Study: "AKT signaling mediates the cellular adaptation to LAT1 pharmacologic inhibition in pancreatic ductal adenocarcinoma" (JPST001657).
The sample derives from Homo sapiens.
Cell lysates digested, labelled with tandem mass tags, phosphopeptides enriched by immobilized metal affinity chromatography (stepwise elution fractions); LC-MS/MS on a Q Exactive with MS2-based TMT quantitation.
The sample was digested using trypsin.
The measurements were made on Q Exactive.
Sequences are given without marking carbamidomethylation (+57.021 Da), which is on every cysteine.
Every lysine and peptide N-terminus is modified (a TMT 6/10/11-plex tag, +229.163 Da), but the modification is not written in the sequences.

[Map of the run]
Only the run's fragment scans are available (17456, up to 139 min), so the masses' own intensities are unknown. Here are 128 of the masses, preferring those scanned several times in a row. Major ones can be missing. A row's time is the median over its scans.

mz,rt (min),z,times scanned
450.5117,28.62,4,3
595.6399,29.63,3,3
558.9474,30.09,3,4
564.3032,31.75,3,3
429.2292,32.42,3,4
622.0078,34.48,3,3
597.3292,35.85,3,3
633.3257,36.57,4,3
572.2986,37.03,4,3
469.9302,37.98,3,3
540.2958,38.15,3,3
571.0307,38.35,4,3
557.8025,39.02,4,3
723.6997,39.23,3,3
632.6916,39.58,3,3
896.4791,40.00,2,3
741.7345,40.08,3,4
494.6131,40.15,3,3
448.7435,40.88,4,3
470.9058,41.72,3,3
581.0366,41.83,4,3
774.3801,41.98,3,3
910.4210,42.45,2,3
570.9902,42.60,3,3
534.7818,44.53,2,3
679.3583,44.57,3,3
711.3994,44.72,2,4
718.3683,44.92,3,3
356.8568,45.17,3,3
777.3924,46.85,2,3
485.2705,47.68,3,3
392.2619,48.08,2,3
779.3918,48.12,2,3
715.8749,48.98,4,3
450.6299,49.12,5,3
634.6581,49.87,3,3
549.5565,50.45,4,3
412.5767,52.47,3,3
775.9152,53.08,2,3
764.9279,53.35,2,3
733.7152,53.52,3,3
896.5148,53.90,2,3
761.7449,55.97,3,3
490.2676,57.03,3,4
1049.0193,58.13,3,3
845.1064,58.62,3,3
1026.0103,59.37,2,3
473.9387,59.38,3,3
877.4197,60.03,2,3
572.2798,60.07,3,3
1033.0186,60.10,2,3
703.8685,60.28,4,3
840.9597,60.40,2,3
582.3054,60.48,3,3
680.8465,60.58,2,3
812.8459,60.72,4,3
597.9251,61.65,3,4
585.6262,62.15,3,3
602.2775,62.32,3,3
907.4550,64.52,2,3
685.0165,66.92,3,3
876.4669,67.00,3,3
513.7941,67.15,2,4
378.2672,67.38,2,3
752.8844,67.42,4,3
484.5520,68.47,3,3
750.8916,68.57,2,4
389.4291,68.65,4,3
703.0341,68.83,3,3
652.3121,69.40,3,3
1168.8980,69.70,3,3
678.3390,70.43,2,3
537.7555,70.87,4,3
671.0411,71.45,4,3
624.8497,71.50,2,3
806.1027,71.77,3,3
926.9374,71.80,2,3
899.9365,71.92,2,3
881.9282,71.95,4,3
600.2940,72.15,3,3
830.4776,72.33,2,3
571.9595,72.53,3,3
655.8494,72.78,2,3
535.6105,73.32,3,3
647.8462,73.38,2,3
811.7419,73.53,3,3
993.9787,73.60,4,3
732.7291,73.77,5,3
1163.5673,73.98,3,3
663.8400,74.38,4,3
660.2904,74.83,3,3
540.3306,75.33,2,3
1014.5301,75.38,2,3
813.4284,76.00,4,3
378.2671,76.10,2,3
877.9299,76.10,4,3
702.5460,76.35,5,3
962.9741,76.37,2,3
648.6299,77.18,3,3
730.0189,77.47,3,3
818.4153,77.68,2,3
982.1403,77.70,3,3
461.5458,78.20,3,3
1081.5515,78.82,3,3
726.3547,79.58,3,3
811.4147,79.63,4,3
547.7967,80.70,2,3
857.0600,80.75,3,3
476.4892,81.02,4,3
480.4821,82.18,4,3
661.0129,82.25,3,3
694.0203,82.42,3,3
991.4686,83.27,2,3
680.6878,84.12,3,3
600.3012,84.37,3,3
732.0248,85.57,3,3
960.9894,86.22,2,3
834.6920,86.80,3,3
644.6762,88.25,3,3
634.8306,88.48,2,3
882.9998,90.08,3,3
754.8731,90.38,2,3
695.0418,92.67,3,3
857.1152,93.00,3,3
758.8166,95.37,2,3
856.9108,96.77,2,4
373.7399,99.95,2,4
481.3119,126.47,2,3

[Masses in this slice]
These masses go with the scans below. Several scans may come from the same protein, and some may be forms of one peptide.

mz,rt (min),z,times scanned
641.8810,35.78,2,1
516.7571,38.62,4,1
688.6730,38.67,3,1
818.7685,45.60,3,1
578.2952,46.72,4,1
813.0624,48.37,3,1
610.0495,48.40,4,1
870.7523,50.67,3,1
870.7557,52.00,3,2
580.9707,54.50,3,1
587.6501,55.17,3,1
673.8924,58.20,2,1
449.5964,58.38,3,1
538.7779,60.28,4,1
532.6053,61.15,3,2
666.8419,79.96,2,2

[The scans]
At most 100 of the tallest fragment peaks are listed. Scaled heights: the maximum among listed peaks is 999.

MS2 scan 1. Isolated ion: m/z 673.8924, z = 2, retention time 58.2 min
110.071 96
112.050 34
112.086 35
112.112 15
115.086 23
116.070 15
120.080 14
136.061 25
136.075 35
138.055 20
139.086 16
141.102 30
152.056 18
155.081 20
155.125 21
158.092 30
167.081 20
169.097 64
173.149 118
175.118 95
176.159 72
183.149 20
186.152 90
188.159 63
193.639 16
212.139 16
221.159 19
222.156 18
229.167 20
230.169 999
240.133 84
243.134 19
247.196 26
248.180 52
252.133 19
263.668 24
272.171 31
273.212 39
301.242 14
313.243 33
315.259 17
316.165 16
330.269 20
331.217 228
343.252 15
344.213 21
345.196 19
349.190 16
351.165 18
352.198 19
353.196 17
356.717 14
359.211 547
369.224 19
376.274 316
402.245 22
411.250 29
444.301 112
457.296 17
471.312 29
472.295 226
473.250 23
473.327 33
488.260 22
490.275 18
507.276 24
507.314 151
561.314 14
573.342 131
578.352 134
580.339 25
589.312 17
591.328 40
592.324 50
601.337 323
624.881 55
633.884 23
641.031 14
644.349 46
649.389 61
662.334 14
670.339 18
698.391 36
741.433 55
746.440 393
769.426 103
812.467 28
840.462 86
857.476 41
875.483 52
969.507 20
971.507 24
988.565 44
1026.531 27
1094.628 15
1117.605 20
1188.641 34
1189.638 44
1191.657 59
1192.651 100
Peptide matches:
1. EIEICPK 0.95
Ion assignments:
- 230.169: whole tag
- 331.217: a1
- 359.211: b1
- 376.274: y1
- 444.301: a2
- 472.295: b2
- 473.327: y2
- 573.342: a3
- 601.337: b3
- 746.440: y4
- 857.476: y5-H2O
- 875.483: y5
- 971.507: b6
- 988.565: y6

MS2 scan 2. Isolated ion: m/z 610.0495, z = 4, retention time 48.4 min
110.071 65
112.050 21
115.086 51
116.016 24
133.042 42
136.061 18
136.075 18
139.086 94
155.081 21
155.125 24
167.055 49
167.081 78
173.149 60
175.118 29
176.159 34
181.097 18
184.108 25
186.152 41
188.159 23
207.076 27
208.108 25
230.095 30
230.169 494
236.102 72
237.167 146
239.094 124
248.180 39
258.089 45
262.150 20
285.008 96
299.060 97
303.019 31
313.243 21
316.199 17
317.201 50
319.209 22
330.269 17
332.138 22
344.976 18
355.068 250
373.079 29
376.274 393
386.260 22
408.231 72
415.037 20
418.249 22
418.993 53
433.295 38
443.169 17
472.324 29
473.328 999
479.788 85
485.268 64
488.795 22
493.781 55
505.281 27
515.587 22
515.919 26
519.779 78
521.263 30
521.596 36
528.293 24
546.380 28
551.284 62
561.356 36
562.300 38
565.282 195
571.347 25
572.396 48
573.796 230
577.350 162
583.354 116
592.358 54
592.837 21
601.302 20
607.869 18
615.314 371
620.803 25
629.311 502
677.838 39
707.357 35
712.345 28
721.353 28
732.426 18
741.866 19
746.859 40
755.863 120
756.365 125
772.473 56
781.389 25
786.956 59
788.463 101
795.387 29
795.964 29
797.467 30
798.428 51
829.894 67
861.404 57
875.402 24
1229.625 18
Peptide matches:
1. STSGPRPGCQPSS[Phospho]PCVPK 0.85
2. STSGPRPGCQPS[Phospho]SPCVPK 0.10
The fragments leave the site open.
Ion assignments (best match):
- 133.042: immonium C(cam)
- 230.169: whole tag
- 237.167: y2++
- 317.201: b1
- 376.274: y1
- 408.231: b6++
- 418.249: b2
- 443.169: PGCQ internal
- 473.328: y2
- 485.268: b8++
- 505.281: b3
- 562.300: b4
- 565.282: b9++
- 572.396: y3
- 620.803: b10-NH3++
- 629.311: b10++
- 677.838: b11++
- 712.345: b12-H2O++
- 721.353: b12++
- 732.426: y4
- 755.863: b13-H3PO4++
- 756.365: b13-H3PO4++ M+1
- 798.428: b6-NH3

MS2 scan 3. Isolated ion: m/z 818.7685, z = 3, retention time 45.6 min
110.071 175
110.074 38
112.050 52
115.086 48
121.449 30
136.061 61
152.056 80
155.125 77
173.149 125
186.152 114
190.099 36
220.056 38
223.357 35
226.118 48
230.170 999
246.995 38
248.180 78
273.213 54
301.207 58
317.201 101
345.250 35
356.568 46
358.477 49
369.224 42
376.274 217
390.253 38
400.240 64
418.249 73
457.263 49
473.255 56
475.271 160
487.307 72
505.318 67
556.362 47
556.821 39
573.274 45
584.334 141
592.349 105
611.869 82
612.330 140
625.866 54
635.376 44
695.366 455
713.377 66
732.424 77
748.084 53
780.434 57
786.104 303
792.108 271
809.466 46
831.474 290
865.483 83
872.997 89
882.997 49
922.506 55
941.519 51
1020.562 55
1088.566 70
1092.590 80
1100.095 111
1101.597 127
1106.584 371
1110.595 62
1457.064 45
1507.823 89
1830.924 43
Peptide matches:
1. STGHT[Phospho]PTKPSGSSVSEK 0.90
2. STGHTPT[Phospho]KPSGSSVSEK 0.10
The fragments leave the site open.
Ion assignments (best match):
- 110.071: immonium H
- 230.170: whole tag
- 317.201: b1
- 376.274: y1
- 390.253: a2
- 400.240: b2-H2O
- 418.249: b2
- 457.263: b3-H2O
- 475.271: b3
- 487.307: y2-H2O
- 505.318: y2
- 556.362: PTK internal
- 584.334: a4
- 592.349: y3
- 612.330: b4
- 625.866: b8-H3PO4++
- 695.366: b5-H3PO4
- 732.424: y10++
- 786.104: prec-H3PO4+++
- 831.474: y12++
- 865.483: y6
- 872.997: y13-H3PO4++
- 922.506: y7
- 941.519: y14-H3PO4++
- 1020.562: y16-H3PO4++
- 1088.566: y9-H2O
- 1106.584: y9

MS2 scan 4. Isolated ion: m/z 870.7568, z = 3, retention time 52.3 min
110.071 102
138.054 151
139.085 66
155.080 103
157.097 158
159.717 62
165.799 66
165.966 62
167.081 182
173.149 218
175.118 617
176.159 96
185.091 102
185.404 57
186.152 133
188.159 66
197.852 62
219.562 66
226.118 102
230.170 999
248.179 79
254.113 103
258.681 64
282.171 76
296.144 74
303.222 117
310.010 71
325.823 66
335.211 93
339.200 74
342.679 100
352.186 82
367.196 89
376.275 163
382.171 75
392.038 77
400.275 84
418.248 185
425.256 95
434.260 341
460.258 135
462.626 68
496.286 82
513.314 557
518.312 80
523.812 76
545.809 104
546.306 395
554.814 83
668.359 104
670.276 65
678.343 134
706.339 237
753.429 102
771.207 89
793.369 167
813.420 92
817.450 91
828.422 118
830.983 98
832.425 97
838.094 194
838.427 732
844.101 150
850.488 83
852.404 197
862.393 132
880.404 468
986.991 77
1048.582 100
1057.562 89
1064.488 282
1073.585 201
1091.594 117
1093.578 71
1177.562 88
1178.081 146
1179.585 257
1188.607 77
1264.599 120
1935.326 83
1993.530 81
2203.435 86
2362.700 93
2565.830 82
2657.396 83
Peptide matches:
1. TSQCSSPSLSAS[Phospho]PGSPTRPQIR 0.90
2. TSQCSSPSLSASPGS[Phospho]PTRPQIR 0.05
The fragments leave the site open.
Ion assignments (best match):
- 175.118: y1
- 230.170: whole tag
- 303.222: a1
- 335.211: y5++
- 339.200: PQI internal
- 418.248: b2
- 425.256: y7-H2O++
- 434.260: y7++
- 496.286: y4-NH3
- 513.314: y4
- 518.312: a3
- 545.809: y10-H2O++
- 546.306: b3
- 554.814: y10++
- 668.359: y13-H3PO4++
- 678.343: a4
- 706.339: b4
- 753.429: y6-NH3
- 793.369: b5
- 838.094: prec-H3PO4+++
- 850.488: y7-NH3
- 852.404: a6
- 862.393: b6-H2O
- 880.404: b6
- 1064.488: b8
- 1091.594: y10-NH3
- 1177.562: b9
- 1264.599: b10

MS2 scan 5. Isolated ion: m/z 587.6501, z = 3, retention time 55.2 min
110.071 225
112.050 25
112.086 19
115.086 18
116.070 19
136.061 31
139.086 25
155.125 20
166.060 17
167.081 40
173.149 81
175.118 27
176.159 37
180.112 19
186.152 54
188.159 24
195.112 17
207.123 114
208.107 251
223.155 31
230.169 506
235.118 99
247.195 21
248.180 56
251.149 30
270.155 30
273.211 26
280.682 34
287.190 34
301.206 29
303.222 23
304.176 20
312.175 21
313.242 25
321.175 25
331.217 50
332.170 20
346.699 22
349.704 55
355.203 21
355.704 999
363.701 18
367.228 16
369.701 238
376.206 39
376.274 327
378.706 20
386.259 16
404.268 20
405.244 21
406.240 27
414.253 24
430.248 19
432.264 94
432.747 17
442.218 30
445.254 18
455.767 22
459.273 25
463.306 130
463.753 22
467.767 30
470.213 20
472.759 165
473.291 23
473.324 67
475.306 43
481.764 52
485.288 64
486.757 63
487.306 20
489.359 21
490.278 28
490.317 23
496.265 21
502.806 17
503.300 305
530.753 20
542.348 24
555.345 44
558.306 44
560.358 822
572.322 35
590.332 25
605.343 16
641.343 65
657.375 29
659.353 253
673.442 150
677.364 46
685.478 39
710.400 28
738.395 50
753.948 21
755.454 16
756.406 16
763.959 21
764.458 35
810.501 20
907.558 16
Peptide matches:
1. TTASS[Phospho]PPHLPSK 0.98
Ion assignments:
- 110.071: immonium H
- 230.169: whole tag
- 280.682: y3++
- 303.222: a1
- 331.217: b1
- 332.170: PPH internal
- 376.274: y1
- 404.268: a2
- 414.253: b2-H2O
- 432.264: b2
- 445.254: PPHL internal
- 463.306: y2
- 475.306: a3
- 485.288: b3-H2O
- 502.806: y7++
- 503.300: b3
- 542.348: y3-H2O
- 560.358: y3
- 572.322: b4-H2O
- 590.332: b4
- 659.353: b5-H3PO4
- 673.442: y4
- 756.406: b6-H3PO4
- 810.501: y5
- 907.558: y6

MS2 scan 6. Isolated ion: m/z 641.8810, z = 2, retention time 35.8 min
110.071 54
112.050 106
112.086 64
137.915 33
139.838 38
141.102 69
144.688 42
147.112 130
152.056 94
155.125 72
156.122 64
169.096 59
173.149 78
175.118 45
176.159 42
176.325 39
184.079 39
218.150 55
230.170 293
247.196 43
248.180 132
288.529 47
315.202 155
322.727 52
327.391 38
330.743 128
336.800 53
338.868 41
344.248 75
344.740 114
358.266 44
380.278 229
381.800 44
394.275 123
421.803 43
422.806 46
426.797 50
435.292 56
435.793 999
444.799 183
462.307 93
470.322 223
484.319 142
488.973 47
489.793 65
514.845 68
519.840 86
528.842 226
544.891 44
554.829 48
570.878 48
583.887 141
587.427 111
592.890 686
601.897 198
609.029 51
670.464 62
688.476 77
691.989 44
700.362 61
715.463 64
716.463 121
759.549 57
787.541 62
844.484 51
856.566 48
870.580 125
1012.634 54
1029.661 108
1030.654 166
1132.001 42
Peptide matches: unidentified

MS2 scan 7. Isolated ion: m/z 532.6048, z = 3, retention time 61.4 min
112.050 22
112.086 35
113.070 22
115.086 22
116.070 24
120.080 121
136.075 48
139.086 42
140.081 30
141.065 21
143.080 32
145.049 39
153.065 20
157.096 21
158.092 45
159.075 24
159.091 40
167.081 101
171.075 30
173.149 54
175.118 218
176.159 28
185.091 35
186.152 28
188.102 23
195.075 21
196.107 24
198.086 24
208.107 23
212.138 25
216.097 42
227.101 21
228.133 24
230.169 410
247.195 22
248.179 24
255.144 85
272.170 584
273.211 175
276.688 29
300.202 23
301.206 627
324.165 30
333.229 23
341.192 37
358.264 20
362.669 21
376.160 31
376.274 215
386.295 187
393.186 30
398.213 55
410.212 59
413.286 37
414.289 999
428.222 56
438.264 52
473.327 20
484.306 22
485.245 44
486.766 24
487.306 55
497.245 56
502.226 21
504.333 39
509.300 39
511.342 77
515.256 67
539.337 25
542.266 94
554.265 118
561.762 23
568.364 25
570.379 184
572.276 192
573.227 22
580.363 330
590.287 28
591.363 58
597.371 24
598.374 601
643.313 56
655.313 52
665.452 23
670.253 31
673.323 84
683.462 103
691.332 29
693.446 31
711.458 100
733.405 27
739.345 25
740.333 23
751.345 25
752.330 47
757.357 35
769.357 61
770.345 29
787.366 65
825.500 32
Peptide matches:
1. ALPSLNTGSSS[Phospho]PR 0.95
Ion assignments:
- 112.086: immonium R-NH3
- 141.065: TG-H2O internal
- 157.096: PS-CO internal
- 158.092: y1-NH3
- 159.075: TG internal
- 167.081: PS-H2O internal
- 175.118: y1
- 185.091: PS internal
- 188.102: NT-CO internal
- 198.086: NT-H2O internal
- 216.097: NT internal
- 228.133: LN internal
- 230.169: whole tag
- 255.144: y2-NH3
- 272.170: y2
- 273.211: a1
- 301.206: b1
- 341.192: y3-H3PO4
- 386.295: a2
- 414.289: b2
- 428.222: y4-H3PO4
- 511.342: b3
- 515.256: y5-H3PO4
- 570.379: a4
- 572.276: y6-H3PO4
- 580.363: b4-H2O
- 598.374: b4
- 670.253: y6
- 673.323: y7-H3PO4
- 683.462: a5
- 693.446: b5-H2O
- 711.458: b5
- 787.366: y8-H3PO4
- 825.500: b6

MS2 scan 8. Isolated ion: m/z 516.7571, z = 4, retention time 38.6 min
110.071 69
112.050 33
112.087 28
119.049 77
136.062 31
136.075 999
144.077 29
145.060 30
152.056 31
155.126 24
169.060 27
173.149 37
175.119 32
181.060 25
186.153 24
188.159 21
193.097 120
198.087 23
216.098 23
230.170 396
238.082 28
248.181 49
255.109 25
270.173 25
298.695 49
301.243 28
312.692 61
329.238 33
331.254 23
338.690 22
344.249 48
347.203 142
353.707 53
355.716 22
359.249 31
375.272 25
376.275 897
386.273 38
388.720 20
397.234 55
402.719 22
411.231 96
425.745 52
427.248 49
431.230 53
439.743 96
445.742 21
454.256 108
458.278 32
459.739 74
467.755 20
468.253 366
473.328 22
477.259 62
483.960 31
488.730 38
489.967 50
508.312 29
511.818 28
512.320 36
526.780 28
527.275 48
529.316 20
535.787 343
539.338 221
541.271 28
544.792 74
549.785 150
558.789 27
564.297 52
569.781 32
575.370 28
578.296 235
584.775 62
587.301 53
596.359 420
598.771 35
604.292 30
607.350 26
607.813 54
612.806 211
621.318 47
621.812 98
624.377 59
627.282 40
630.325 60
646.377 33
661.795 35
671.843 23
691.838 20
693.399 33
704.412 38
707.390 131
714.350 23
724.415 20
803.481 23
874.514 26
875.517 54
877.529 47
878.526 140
Peptide matches:
1. RTHS[Phospho]QGGYGSQGYK 0.99
Ion assignments:
- 110.071: immonium H
- 112.087: immonium R-NH3
- 136.075: immonium Y
- 145.060: GS internal
- 198.087: SQ-H2O internal
- 216.098: SQ internal
- 230.170: whole tag
- 270.173: y2++
- 312.692: b3++
- 347.203: b4-H3PO4++
- 359.249: y1-NH3
- 376.275: y1
- 386.273: b1
- 411.231: b5-H3PO4++
- 439.743: b6-H3PO4++
- 468.253: b7-H3PO4++
- 488.730: b6++
- 539.338: y2
- 549.785: b8-H3PO4++
- 578.296: b9-H3PO4++
- 596.359: y3
- 598.771: b8++
- 607.350: b3-NH3
- 621.812: b10-H3PO4++
- 624.377: b3
- 627.282: b9++
- 661.795: b10-H2O++
- 693.399: b4-H3PO4
- 707.390: y4-NH3
- 714.350: b12-H3PO4++
- 724.415: y4

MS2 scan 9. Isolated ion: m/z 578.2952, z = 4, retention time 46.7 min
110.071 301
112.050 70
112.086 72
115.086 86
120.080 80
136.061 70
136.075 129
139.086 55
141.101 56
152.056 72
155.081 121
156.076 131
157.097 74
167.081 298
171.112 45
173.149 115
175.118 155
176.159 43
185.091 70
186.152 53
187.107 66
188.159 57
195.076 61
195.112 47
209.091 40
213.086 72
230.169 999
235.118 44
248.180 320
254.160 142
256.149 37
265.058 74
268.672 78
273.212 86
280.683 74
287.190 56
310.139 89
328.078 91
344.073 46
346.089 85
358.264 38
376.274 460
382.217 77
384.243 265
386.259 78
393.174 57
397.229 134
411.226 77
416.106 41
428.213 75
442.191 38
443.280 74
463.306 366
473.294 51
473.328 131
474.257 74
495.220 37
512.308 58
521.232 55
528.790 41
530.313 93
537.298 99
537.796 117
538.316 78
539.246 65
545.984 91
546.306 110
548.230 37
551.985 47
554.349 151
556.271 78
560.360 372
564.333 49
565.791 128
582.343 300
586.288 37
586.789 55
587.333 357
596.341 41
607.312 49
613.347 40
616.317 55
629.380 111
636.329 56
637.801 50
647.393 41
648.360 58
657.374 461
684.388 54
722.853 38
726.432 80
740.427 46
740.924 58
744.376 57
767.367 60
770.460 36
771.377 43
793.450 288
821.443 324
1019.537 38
Peptide matches: unidentified

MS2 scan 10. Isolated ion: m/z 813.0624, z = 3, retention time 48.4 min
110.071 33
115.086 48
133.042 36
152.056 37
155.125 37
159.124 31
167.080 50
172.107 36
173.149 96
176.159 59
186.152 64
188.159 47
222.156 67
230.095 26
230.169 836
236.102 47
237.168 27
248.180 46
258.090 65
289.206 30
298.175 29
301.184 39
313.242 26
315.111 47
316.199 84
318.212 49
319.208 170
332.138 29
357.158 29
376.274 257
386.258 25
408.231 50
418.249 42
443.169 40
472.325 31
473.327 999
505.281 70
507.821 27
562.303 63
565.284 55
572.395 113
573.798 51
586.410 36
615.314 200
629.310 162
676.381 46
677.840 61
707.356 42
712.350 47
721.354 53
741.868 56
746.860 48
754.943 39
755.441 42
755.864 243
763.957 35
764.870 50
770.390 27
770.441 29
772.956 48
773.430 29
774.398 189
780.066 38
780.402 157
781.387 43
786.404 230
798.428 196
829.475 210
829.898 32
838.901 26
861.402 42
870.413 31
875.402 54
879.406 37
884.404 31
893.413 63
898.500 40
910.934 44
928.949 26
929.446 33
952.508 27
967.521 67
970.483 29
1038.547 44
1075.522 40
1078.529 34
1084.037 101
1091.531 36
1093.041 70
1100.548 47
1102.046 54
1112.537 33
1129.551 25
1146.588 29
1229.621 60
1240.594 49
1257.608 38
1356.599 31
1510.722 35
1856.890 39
Same neutral mass as scan 2, in a different charge state and at about the same time. Recurring here: that scan's b9++, b10++, b11++, b12++, y1, y2, y2++ and y3.
Peptide matches:
1. STSGPRPGCQPSS[Phospho]PCVPK 0.85
2. STSGPRPGCQPS[Phospho]SPCVPK 0.10
The fragments leave the site open.
Ion assignments (best match):
- 133.042: immonium C(cam)
- 230.095: PC-CO internal
- 230.169: whole tag
- 237.168: y2++
- 258.090: PC internal
- 289.206: a1
- 315.111: PGC internal
- 357.158: PCV internal
- 376.274: y1
- 408.231: b6++
- 418.249: b2
- 443.169: PGCQ internal
- 473.327: y2
- 505.281: b3
- 562.303: b4
- 565.284: b9++
- 572.395: y3
- 629.310: b10++
- 677.840: b11++
- 712.350: b12-H2O++
- 721.354: b12++
- 755.864: b13-H3PO4++
- 780.402: prec-H3PO4+++
- 798.428: b6-NH3
- 829.475: y5
- 884.404: b15-H3PO4++
- 898.500: y6-H3PO4
- 929.446: y14-H2O++
- 952.508: b8-NH3
- 1112.537: b9-NH3
- 1129.551: b9
- 1229.621: a10
- 1240.594: b10-NH3
- 1257.608: b10
- 1510.722: b13-H3PO4

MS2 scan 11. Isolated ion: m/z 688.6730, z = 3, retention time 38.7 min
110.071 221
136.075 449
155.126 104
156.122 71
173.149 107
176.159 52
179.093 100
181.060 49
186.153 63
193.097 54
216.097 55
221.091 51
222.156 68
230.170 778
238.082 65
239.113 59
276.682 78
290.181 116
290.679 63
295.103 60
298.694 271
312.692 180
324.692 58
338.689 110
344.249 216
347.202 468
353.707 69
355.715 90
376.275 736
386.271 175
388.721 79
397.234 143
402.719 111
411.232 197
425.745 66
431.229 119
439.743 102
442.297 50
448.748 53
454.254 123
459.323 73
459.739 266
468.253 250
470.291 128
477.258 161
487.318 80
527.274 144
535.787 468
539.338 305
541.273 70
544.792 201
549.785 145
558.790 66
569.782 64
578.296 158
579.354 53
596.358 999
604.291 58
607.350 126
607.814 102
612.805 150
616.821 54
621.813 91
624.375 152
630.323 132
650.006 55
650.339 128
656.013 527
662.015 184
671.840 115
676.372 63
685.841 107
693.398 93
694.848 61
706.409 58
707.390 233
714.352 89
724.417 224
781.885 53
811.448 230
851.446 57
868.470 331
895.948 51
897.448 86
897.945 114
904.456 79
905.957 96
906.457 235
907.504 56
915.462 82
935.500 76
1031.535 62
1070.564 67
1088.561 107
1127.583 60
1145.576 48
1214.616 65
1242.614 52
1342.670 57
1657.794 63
The same neutral mass as scan 8, in a different charge state and at about the same time. Shared peaks include scan 8's b1, b3, b3++, y1, y2, y3 and y4.
Peptide matches:
1. RTHS[Phospho]QGGYGSQGYK 0.99
Ion assignments:
- 110.071: immonium H
- 136.075: immonium Y
- 193.097: GY-CO internal
- 216.097: SQ internal
- 221.091: GY internal
- 230.170: whole tag
- 239.113: TH internal
- 312.692: b3++
- 347.202: b4-H3PO4++
- 376.275: y1
- 386.271: b1
- 411.232: b5-H3PO4++
- 439.743: b6-H3PO4++
- 459.323: a2
- 468.253: b7-H3PO4++
- 470.291: b2-NH3
- 487.318: b2
- 539.338: y2
- 549.785: b8-H3PO4++
- 578.296: b9-H3PO4++
- 596.358: y3
- 607.350: b3-NH3
- 621.813: b10-H3PO4++
- 624.375: b3
- 656.013: prec-H3PO4+++
- 685.841: b11-H3PO4++
- 693.398: b4-H3PO4
- 706.409: y4-H2O
- 707.390: y4-NH3
- 714.352: b12-H3PO4++
- 724.417: y4
- 811.448: y5
- 851.446: y6-NH3
- 868.470: y6
- 935.500: b7-H3PO4
- 1031.535: y7
- 1088.561: y8
- 1145.576: y9
- 1242.614: b10-H3PO4

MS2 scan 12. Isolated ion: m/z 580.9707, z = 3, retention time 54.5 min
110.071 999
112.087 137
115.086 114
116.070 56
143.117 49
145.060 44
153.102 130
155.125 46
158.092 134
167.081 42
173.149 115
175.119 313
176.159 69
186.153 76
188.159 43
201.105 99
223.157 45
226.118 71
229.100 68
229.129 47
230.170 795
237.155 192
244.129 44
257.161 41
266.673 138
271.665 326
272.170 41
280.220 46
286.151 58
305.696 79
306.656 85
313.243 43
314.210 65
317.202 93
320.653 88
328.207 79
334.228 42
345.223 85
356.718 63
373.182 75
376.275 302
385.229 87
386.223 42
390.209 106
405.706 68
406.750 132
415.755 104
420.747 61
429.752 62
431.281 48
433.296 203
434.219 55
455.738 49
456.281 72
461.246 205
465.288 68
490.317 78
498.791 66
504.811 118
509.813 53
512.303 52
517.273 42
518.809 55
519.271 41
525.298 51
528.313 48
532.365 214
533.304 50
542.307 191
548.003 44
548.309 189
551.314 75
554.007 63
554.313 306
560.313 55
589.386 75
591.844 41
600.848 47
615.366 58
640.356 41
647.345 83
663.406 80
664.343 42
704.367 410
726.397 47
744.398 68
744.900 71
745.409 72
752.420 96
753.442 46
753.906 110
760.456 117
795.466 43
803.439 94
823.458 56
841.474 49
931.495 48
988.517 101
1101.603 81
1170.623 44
Peptide matches:
1. SRS[Phospho]LGGAVGSVASGAR 0.99
Ion assignments:
- 112.087: immonium R-NH3
- 158.092: y1-NH3
- 175.119: y1
- 226.118: VGS-H2O internal
- 229.129: y2-NH3
- 230.170: whole tag
- 237.155: b2++
- 244.129: VGS internal
- 271.665: b3-H3PO4++
- 286.151: y3-NH3
- 317.202: b1
- 320.653: b3++
- 328.207: b4-H3PO4++
- 356.718: b5-H3PO4++
- 373.182: y4-NH3
- 385.229: b6-H3PO4++
- 390.209: y4
- 405.706: b5++
- 420.747: b7-H3PO4++
- 434.219: b6++
- 456.281: b2-NH3
- 461.246: y5
- 498.791: b9-H3PO4++
- 519.271: b8++
- 542.307: y6-H2O
- 548.309: prec-H3PO4+++
- 560.313: y6
- 591.844: b11-H3PO4++
- 647.345: y7
- 704.367: y8
- 803.439: y9
- 931.495: y11
- 988.517: y12
- 1101.603: y13
- 1170.623: y14-H3PO4

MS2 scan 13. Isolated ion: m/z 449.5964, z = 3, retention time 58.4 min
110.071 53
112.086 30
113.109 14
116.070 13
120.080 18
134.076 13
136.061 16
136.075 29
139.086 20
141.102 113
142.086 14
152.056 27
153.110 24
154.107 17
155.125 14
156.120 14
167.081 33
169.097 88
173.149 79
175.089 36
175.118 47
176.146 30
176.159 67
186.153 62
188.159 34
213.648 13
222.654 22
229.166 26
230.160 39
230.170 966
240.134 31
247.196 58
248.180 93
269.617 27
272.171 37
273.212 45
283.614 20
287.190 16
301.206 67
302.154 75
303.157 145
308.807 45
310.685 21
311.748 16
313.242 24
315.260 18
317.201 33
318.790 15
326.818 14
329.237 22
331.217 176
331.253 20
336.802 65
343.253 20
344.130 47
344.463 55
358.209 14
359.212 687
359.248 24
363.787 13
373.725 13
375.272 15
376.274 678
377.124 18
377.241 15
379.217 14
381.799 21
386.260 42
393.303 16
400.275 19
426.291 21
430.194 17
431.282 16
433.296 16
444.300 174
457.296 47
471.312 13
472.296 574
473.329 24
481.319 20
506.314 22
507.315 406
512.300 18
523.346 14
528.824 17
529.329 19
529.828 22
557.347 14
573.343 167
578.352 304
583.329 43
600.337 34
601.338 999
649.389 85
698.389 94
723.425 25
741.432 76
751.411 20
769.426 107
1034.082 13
Same neutral mass as scan 1, in a different charge state and at about the same time. Shared peaks include scan 1's b1, b2, b3, y1 and y2.
Peptide matches:
1. EIEICPK 0.85
Ion assignments:
- 230.170: whole tag
- 331.217: a1
- 359.212: b1
- 359.248: y1-NH3
- 373.725: y4++
- 376.274: y1
- 444.300: a2
- 472.296: b2
- 473.329: y2
- 573.343: a3
- 583.329: b3-H2O
- 601.338: b3

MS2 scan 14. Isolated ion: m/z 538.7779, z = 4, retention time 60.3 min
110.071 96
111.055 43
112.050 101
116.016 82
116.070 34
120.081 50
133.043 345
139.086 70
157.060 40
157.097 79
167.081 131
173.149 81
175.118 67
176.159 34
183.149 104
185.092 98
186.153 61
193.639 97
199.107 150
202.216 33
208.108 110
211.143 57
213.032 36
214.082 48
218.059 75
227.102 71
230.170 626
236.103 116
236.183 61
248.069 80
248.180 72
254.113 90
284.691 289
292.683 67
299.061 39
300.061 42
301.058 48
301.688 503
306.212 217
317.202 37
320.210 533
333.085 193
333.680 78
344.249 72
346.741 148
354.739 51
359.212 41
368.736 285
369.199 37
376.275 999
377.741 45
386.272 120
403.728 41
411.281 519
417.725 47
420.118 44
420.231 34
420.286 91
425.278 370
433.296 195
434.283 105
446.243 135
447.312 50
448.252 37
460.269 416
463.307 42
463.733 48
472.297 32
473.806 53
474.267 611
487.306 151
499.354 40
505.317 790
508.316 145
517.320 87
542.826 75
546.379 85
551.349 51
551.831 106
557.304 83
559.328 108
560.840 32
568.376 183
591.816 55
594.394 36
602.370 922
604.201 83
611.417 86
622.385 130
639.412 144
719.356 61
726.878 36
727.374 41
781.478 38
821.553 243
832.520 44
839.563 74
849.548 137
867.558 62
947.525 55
Peptide matches:
1. RLS[Phospho]APLPSSCGDPEK 0.99
Ion assignments:
- 133.043: immonium C(cam)
- 157.097: PS-CO internal
- 167.081: PS-H2O internal
- 183.149: PL-CO internal
- 185.092: PS internal
- 193.639: b1++
- 199.107: PE-CO internal
- 211.143: PL internal
- 218.059: CG internal
- 227.102: PE internal
- 230.170: whole tag
- 248.069: SC internal
- 284.691: b3-H3PO4++
- 292.683: y3-H2O++
- 301.688: y3++
- 320.210: b4-H3PO4++
- 333.085: CGD internal
- 333.680: b3++
- 368.736: b5-H3PO4++
- 369.199: b4++
- 376.275: y1
- 386.272: b1
- 417.725: b5++
- 420.118: SCGD internal
- 425.278: b6-H3PO4++
- 473.806: b7-H3PO4++
- 474.267: b6++
- 487.306: y2-H2O
- 499.354: b2
- 505.317: y2
- 517.320: b8-H3PO4++
- 557.304: b8-H2O++
- 560.840: b9-H3PO4++
- 568.376: b3-H3PO4
- 602.370: y3
- 604.201: PSSCGD internal
- 639.412: b4-H3PO4
- 726.878: b12-H3PO4++
- 727.374: b12-H3PO4++ M+1
- 849.548: b6-H3PO4
- 947.525: b6

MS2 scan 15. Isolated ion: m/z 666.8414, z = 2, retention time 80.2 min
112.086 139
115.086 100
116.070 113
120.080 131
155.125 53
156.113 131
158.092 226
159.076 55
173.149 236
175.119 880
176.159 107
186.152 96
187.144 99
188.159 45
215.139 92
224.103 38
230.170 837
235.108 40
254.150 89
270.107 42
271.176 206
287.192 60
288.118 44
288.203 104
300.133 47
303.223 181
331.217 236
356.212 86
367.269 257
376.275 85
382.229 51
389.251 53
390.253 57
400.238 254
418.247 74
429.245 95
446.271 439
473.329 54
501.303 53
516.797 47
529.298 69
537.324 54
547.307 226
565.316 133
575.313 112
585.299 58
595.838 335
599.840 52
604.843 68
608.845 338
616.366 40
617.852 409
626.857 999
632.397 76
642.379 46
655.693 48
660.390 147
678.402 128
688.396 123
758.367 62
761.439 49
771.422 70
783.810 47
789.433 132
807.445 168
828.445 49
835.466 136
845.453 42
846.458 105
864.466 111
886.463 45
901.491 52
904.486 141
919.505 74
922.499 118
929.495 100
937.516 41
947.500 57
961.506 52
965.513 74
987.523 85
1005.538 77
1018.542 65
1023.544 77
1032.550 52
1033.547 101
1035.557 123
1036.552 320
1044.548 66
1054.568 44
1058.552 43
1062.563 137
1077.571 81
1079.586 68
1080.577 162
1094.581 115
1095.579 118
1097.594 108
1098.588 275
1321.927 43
Peptide matches:
1. TS[Phospho]FLEGTLR 0.98
Ion assignments:
- 112.086: immonium R-NH3
- 120.080: immonium F
- 158.092: y1-NH3
- 175.119: y1
- 230.170: whole tag
- 270.107: EGT-H2O internal
- 271.176: y2-NH3
- 288.118: EGT internal
- 288.203: y2
- 303.223: a1
- 331.217: b1
- 389.251: y3
- 400.238: b2-H3PO4
- 429.245: y4-NH3
- 446.271: y4
- 547.307: b3-H3PO4
- 575.313: y5
- 617.852: prec-H3PO4++
- 660.390: b4-H3PO4
- 688.396: y6
- 758.367: b4
- 789.433: b5-H3PO4
- 835.466: y7
- 846.458: b6-H3PO4
- 904.486: y8-H3PO4
- 947.500: b7-H3PO4

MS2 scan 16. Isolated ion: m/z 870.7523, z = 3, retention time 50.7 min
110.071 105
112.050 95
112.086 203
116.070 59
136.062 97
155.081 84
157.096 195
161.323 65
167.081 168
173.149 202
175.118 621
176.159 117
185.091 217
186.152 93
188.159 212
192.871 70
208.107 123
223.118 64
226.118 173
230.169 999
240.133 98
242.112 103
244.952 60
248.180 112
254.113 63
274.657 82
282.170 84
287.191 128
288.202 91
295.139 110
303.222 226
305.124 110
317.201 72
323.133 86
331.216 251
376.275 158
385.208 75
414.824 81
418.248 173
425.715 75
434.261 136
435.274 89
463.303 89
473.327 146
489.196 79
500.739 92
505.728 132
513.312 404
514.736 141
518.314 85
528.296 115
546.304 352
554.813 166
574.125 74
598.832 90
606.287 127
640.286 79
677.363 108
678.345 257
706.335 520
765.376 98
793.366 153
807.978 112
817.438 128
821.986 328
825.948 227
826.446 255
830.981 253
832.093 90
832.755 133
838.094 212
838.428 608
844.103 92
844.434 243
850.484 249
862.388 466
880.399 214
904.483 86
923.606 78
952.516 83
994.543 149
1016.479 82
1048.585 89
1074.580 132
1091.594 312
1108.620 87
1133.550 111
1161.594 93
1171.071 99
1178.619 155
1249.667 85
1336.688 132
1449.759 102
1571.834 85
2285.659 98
Same precursor as scan 4, but 2 min earlier. A modification may sit on another residue here, which would move the fragments between the two sites. Recurring here: scan 4's b2, b3, b4, b5, y1, y4, y7++ and y10++.
Peptide matches:
1. TSQCSS[Phospho]PSLSASPGSPTRPQIR 0.80
2. TSQCSSPS[Phospho]LSASPGSPTRPQIR 0.20
The fragments leave the site open.
Ion assignments (best match):
- 112.086: immonium R-NH3
- 175.118: y1
- 230.169: whole tag
- 242.112: SPG internal
- 288.202: y2
- 303.222: a1
- 331.216: b1
- 385.208: PSLS internal
- 418.248: b2
- 434.261: y7++
- 513.312: y4
- 518.314: a3
- 528.296: b3-H2O
- 546.304: b3
- 554.813: y10++
- 677.363: y13++
- 678.345: a4
- 706.335: b4
- 765.376: a5
- 793.366: b5
- 817.438: y16-NH3++
- 825.948: y16++
- 826.446: y16++ M+1
- 838.094: prec-H3PO4+++
- 838.428: prec-H3PO4+++ M+1
- 850.484: y7-NH3
- 862.388: b6-H3PO4
- 994.543: y9-NH3
- 1091.594: y10-NH3
- 1108.620: y10
- 1178.619: y11-NH3
- 1249.667: y12-NH3
- 1336.688: y13-NH3

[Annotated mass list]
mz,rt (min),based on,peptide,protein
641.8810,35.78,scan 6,unlabelled,-
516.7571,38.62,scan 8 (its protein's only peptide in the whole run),RTHS[Phospho]QGGYGSQGYK,FARSA (rests on one peptide)
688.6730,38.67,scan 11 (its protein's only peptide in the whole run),RTHS[Phospho]QGGYGSQGYK,FARSA (rests on one peptide)
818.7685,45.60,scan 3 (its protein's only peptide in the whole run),STGHT[Phospho]PTKPSGSSVSEK (site uncertain),NCOA7 (rests on one peptide)
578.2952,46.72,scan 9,unlabelled,-
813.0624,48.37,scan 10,STSGPRPGCQPSS[Phospho]PCVPK (site uncertain),TRAFD1
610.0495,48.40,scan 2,STSGPRPGCQPSS[Phospho]PCVPK (site uncertain),TRAFD1
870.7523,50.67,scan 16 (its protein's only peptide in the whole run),TSQCSS[Phospho]PSLSASPGSPTRPQIR (site uncertain),ZEB1 (rests on one peptide)
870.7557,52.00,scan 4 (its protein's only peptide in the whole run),TSQCSSPSLSAS[Phospho]PGSPTRPQIR (site uncertain),ZEB1 (rests on one peptide)
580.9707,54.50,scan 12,SRS[Phospho]LGGAVGSVASGAR,ZNRF2
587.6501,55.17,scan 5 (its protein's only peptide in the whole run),TTASS[Phospho]PPHLPSK,MINDY4 (rests on one peptide)
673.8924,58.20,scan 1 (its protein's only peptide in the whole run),EIEICPK,TIAM1 (rests on one peptide)
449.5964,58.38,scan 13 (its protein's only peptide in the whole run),EIEICPK,TIAM1 (rests on one peptide)
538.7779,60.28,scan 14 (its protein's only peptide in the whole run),RLS[Phospho]APLPSSCGDPEK,RNF31 (rests on one peptide)
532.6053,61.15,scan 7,ALPSLNTGSSS[Phospho]PR,TRAFD1
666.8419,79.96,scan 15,TS[Phospho]FLEGTLR,MYO10

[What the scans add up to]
- Scans 2, 7 and 10: 2 peptides of TRAF-type zinc finger domain-containing protein 1 (TRAFD1, O14545). These scans cover residues 317-329 and 468-485 of its 582 residues.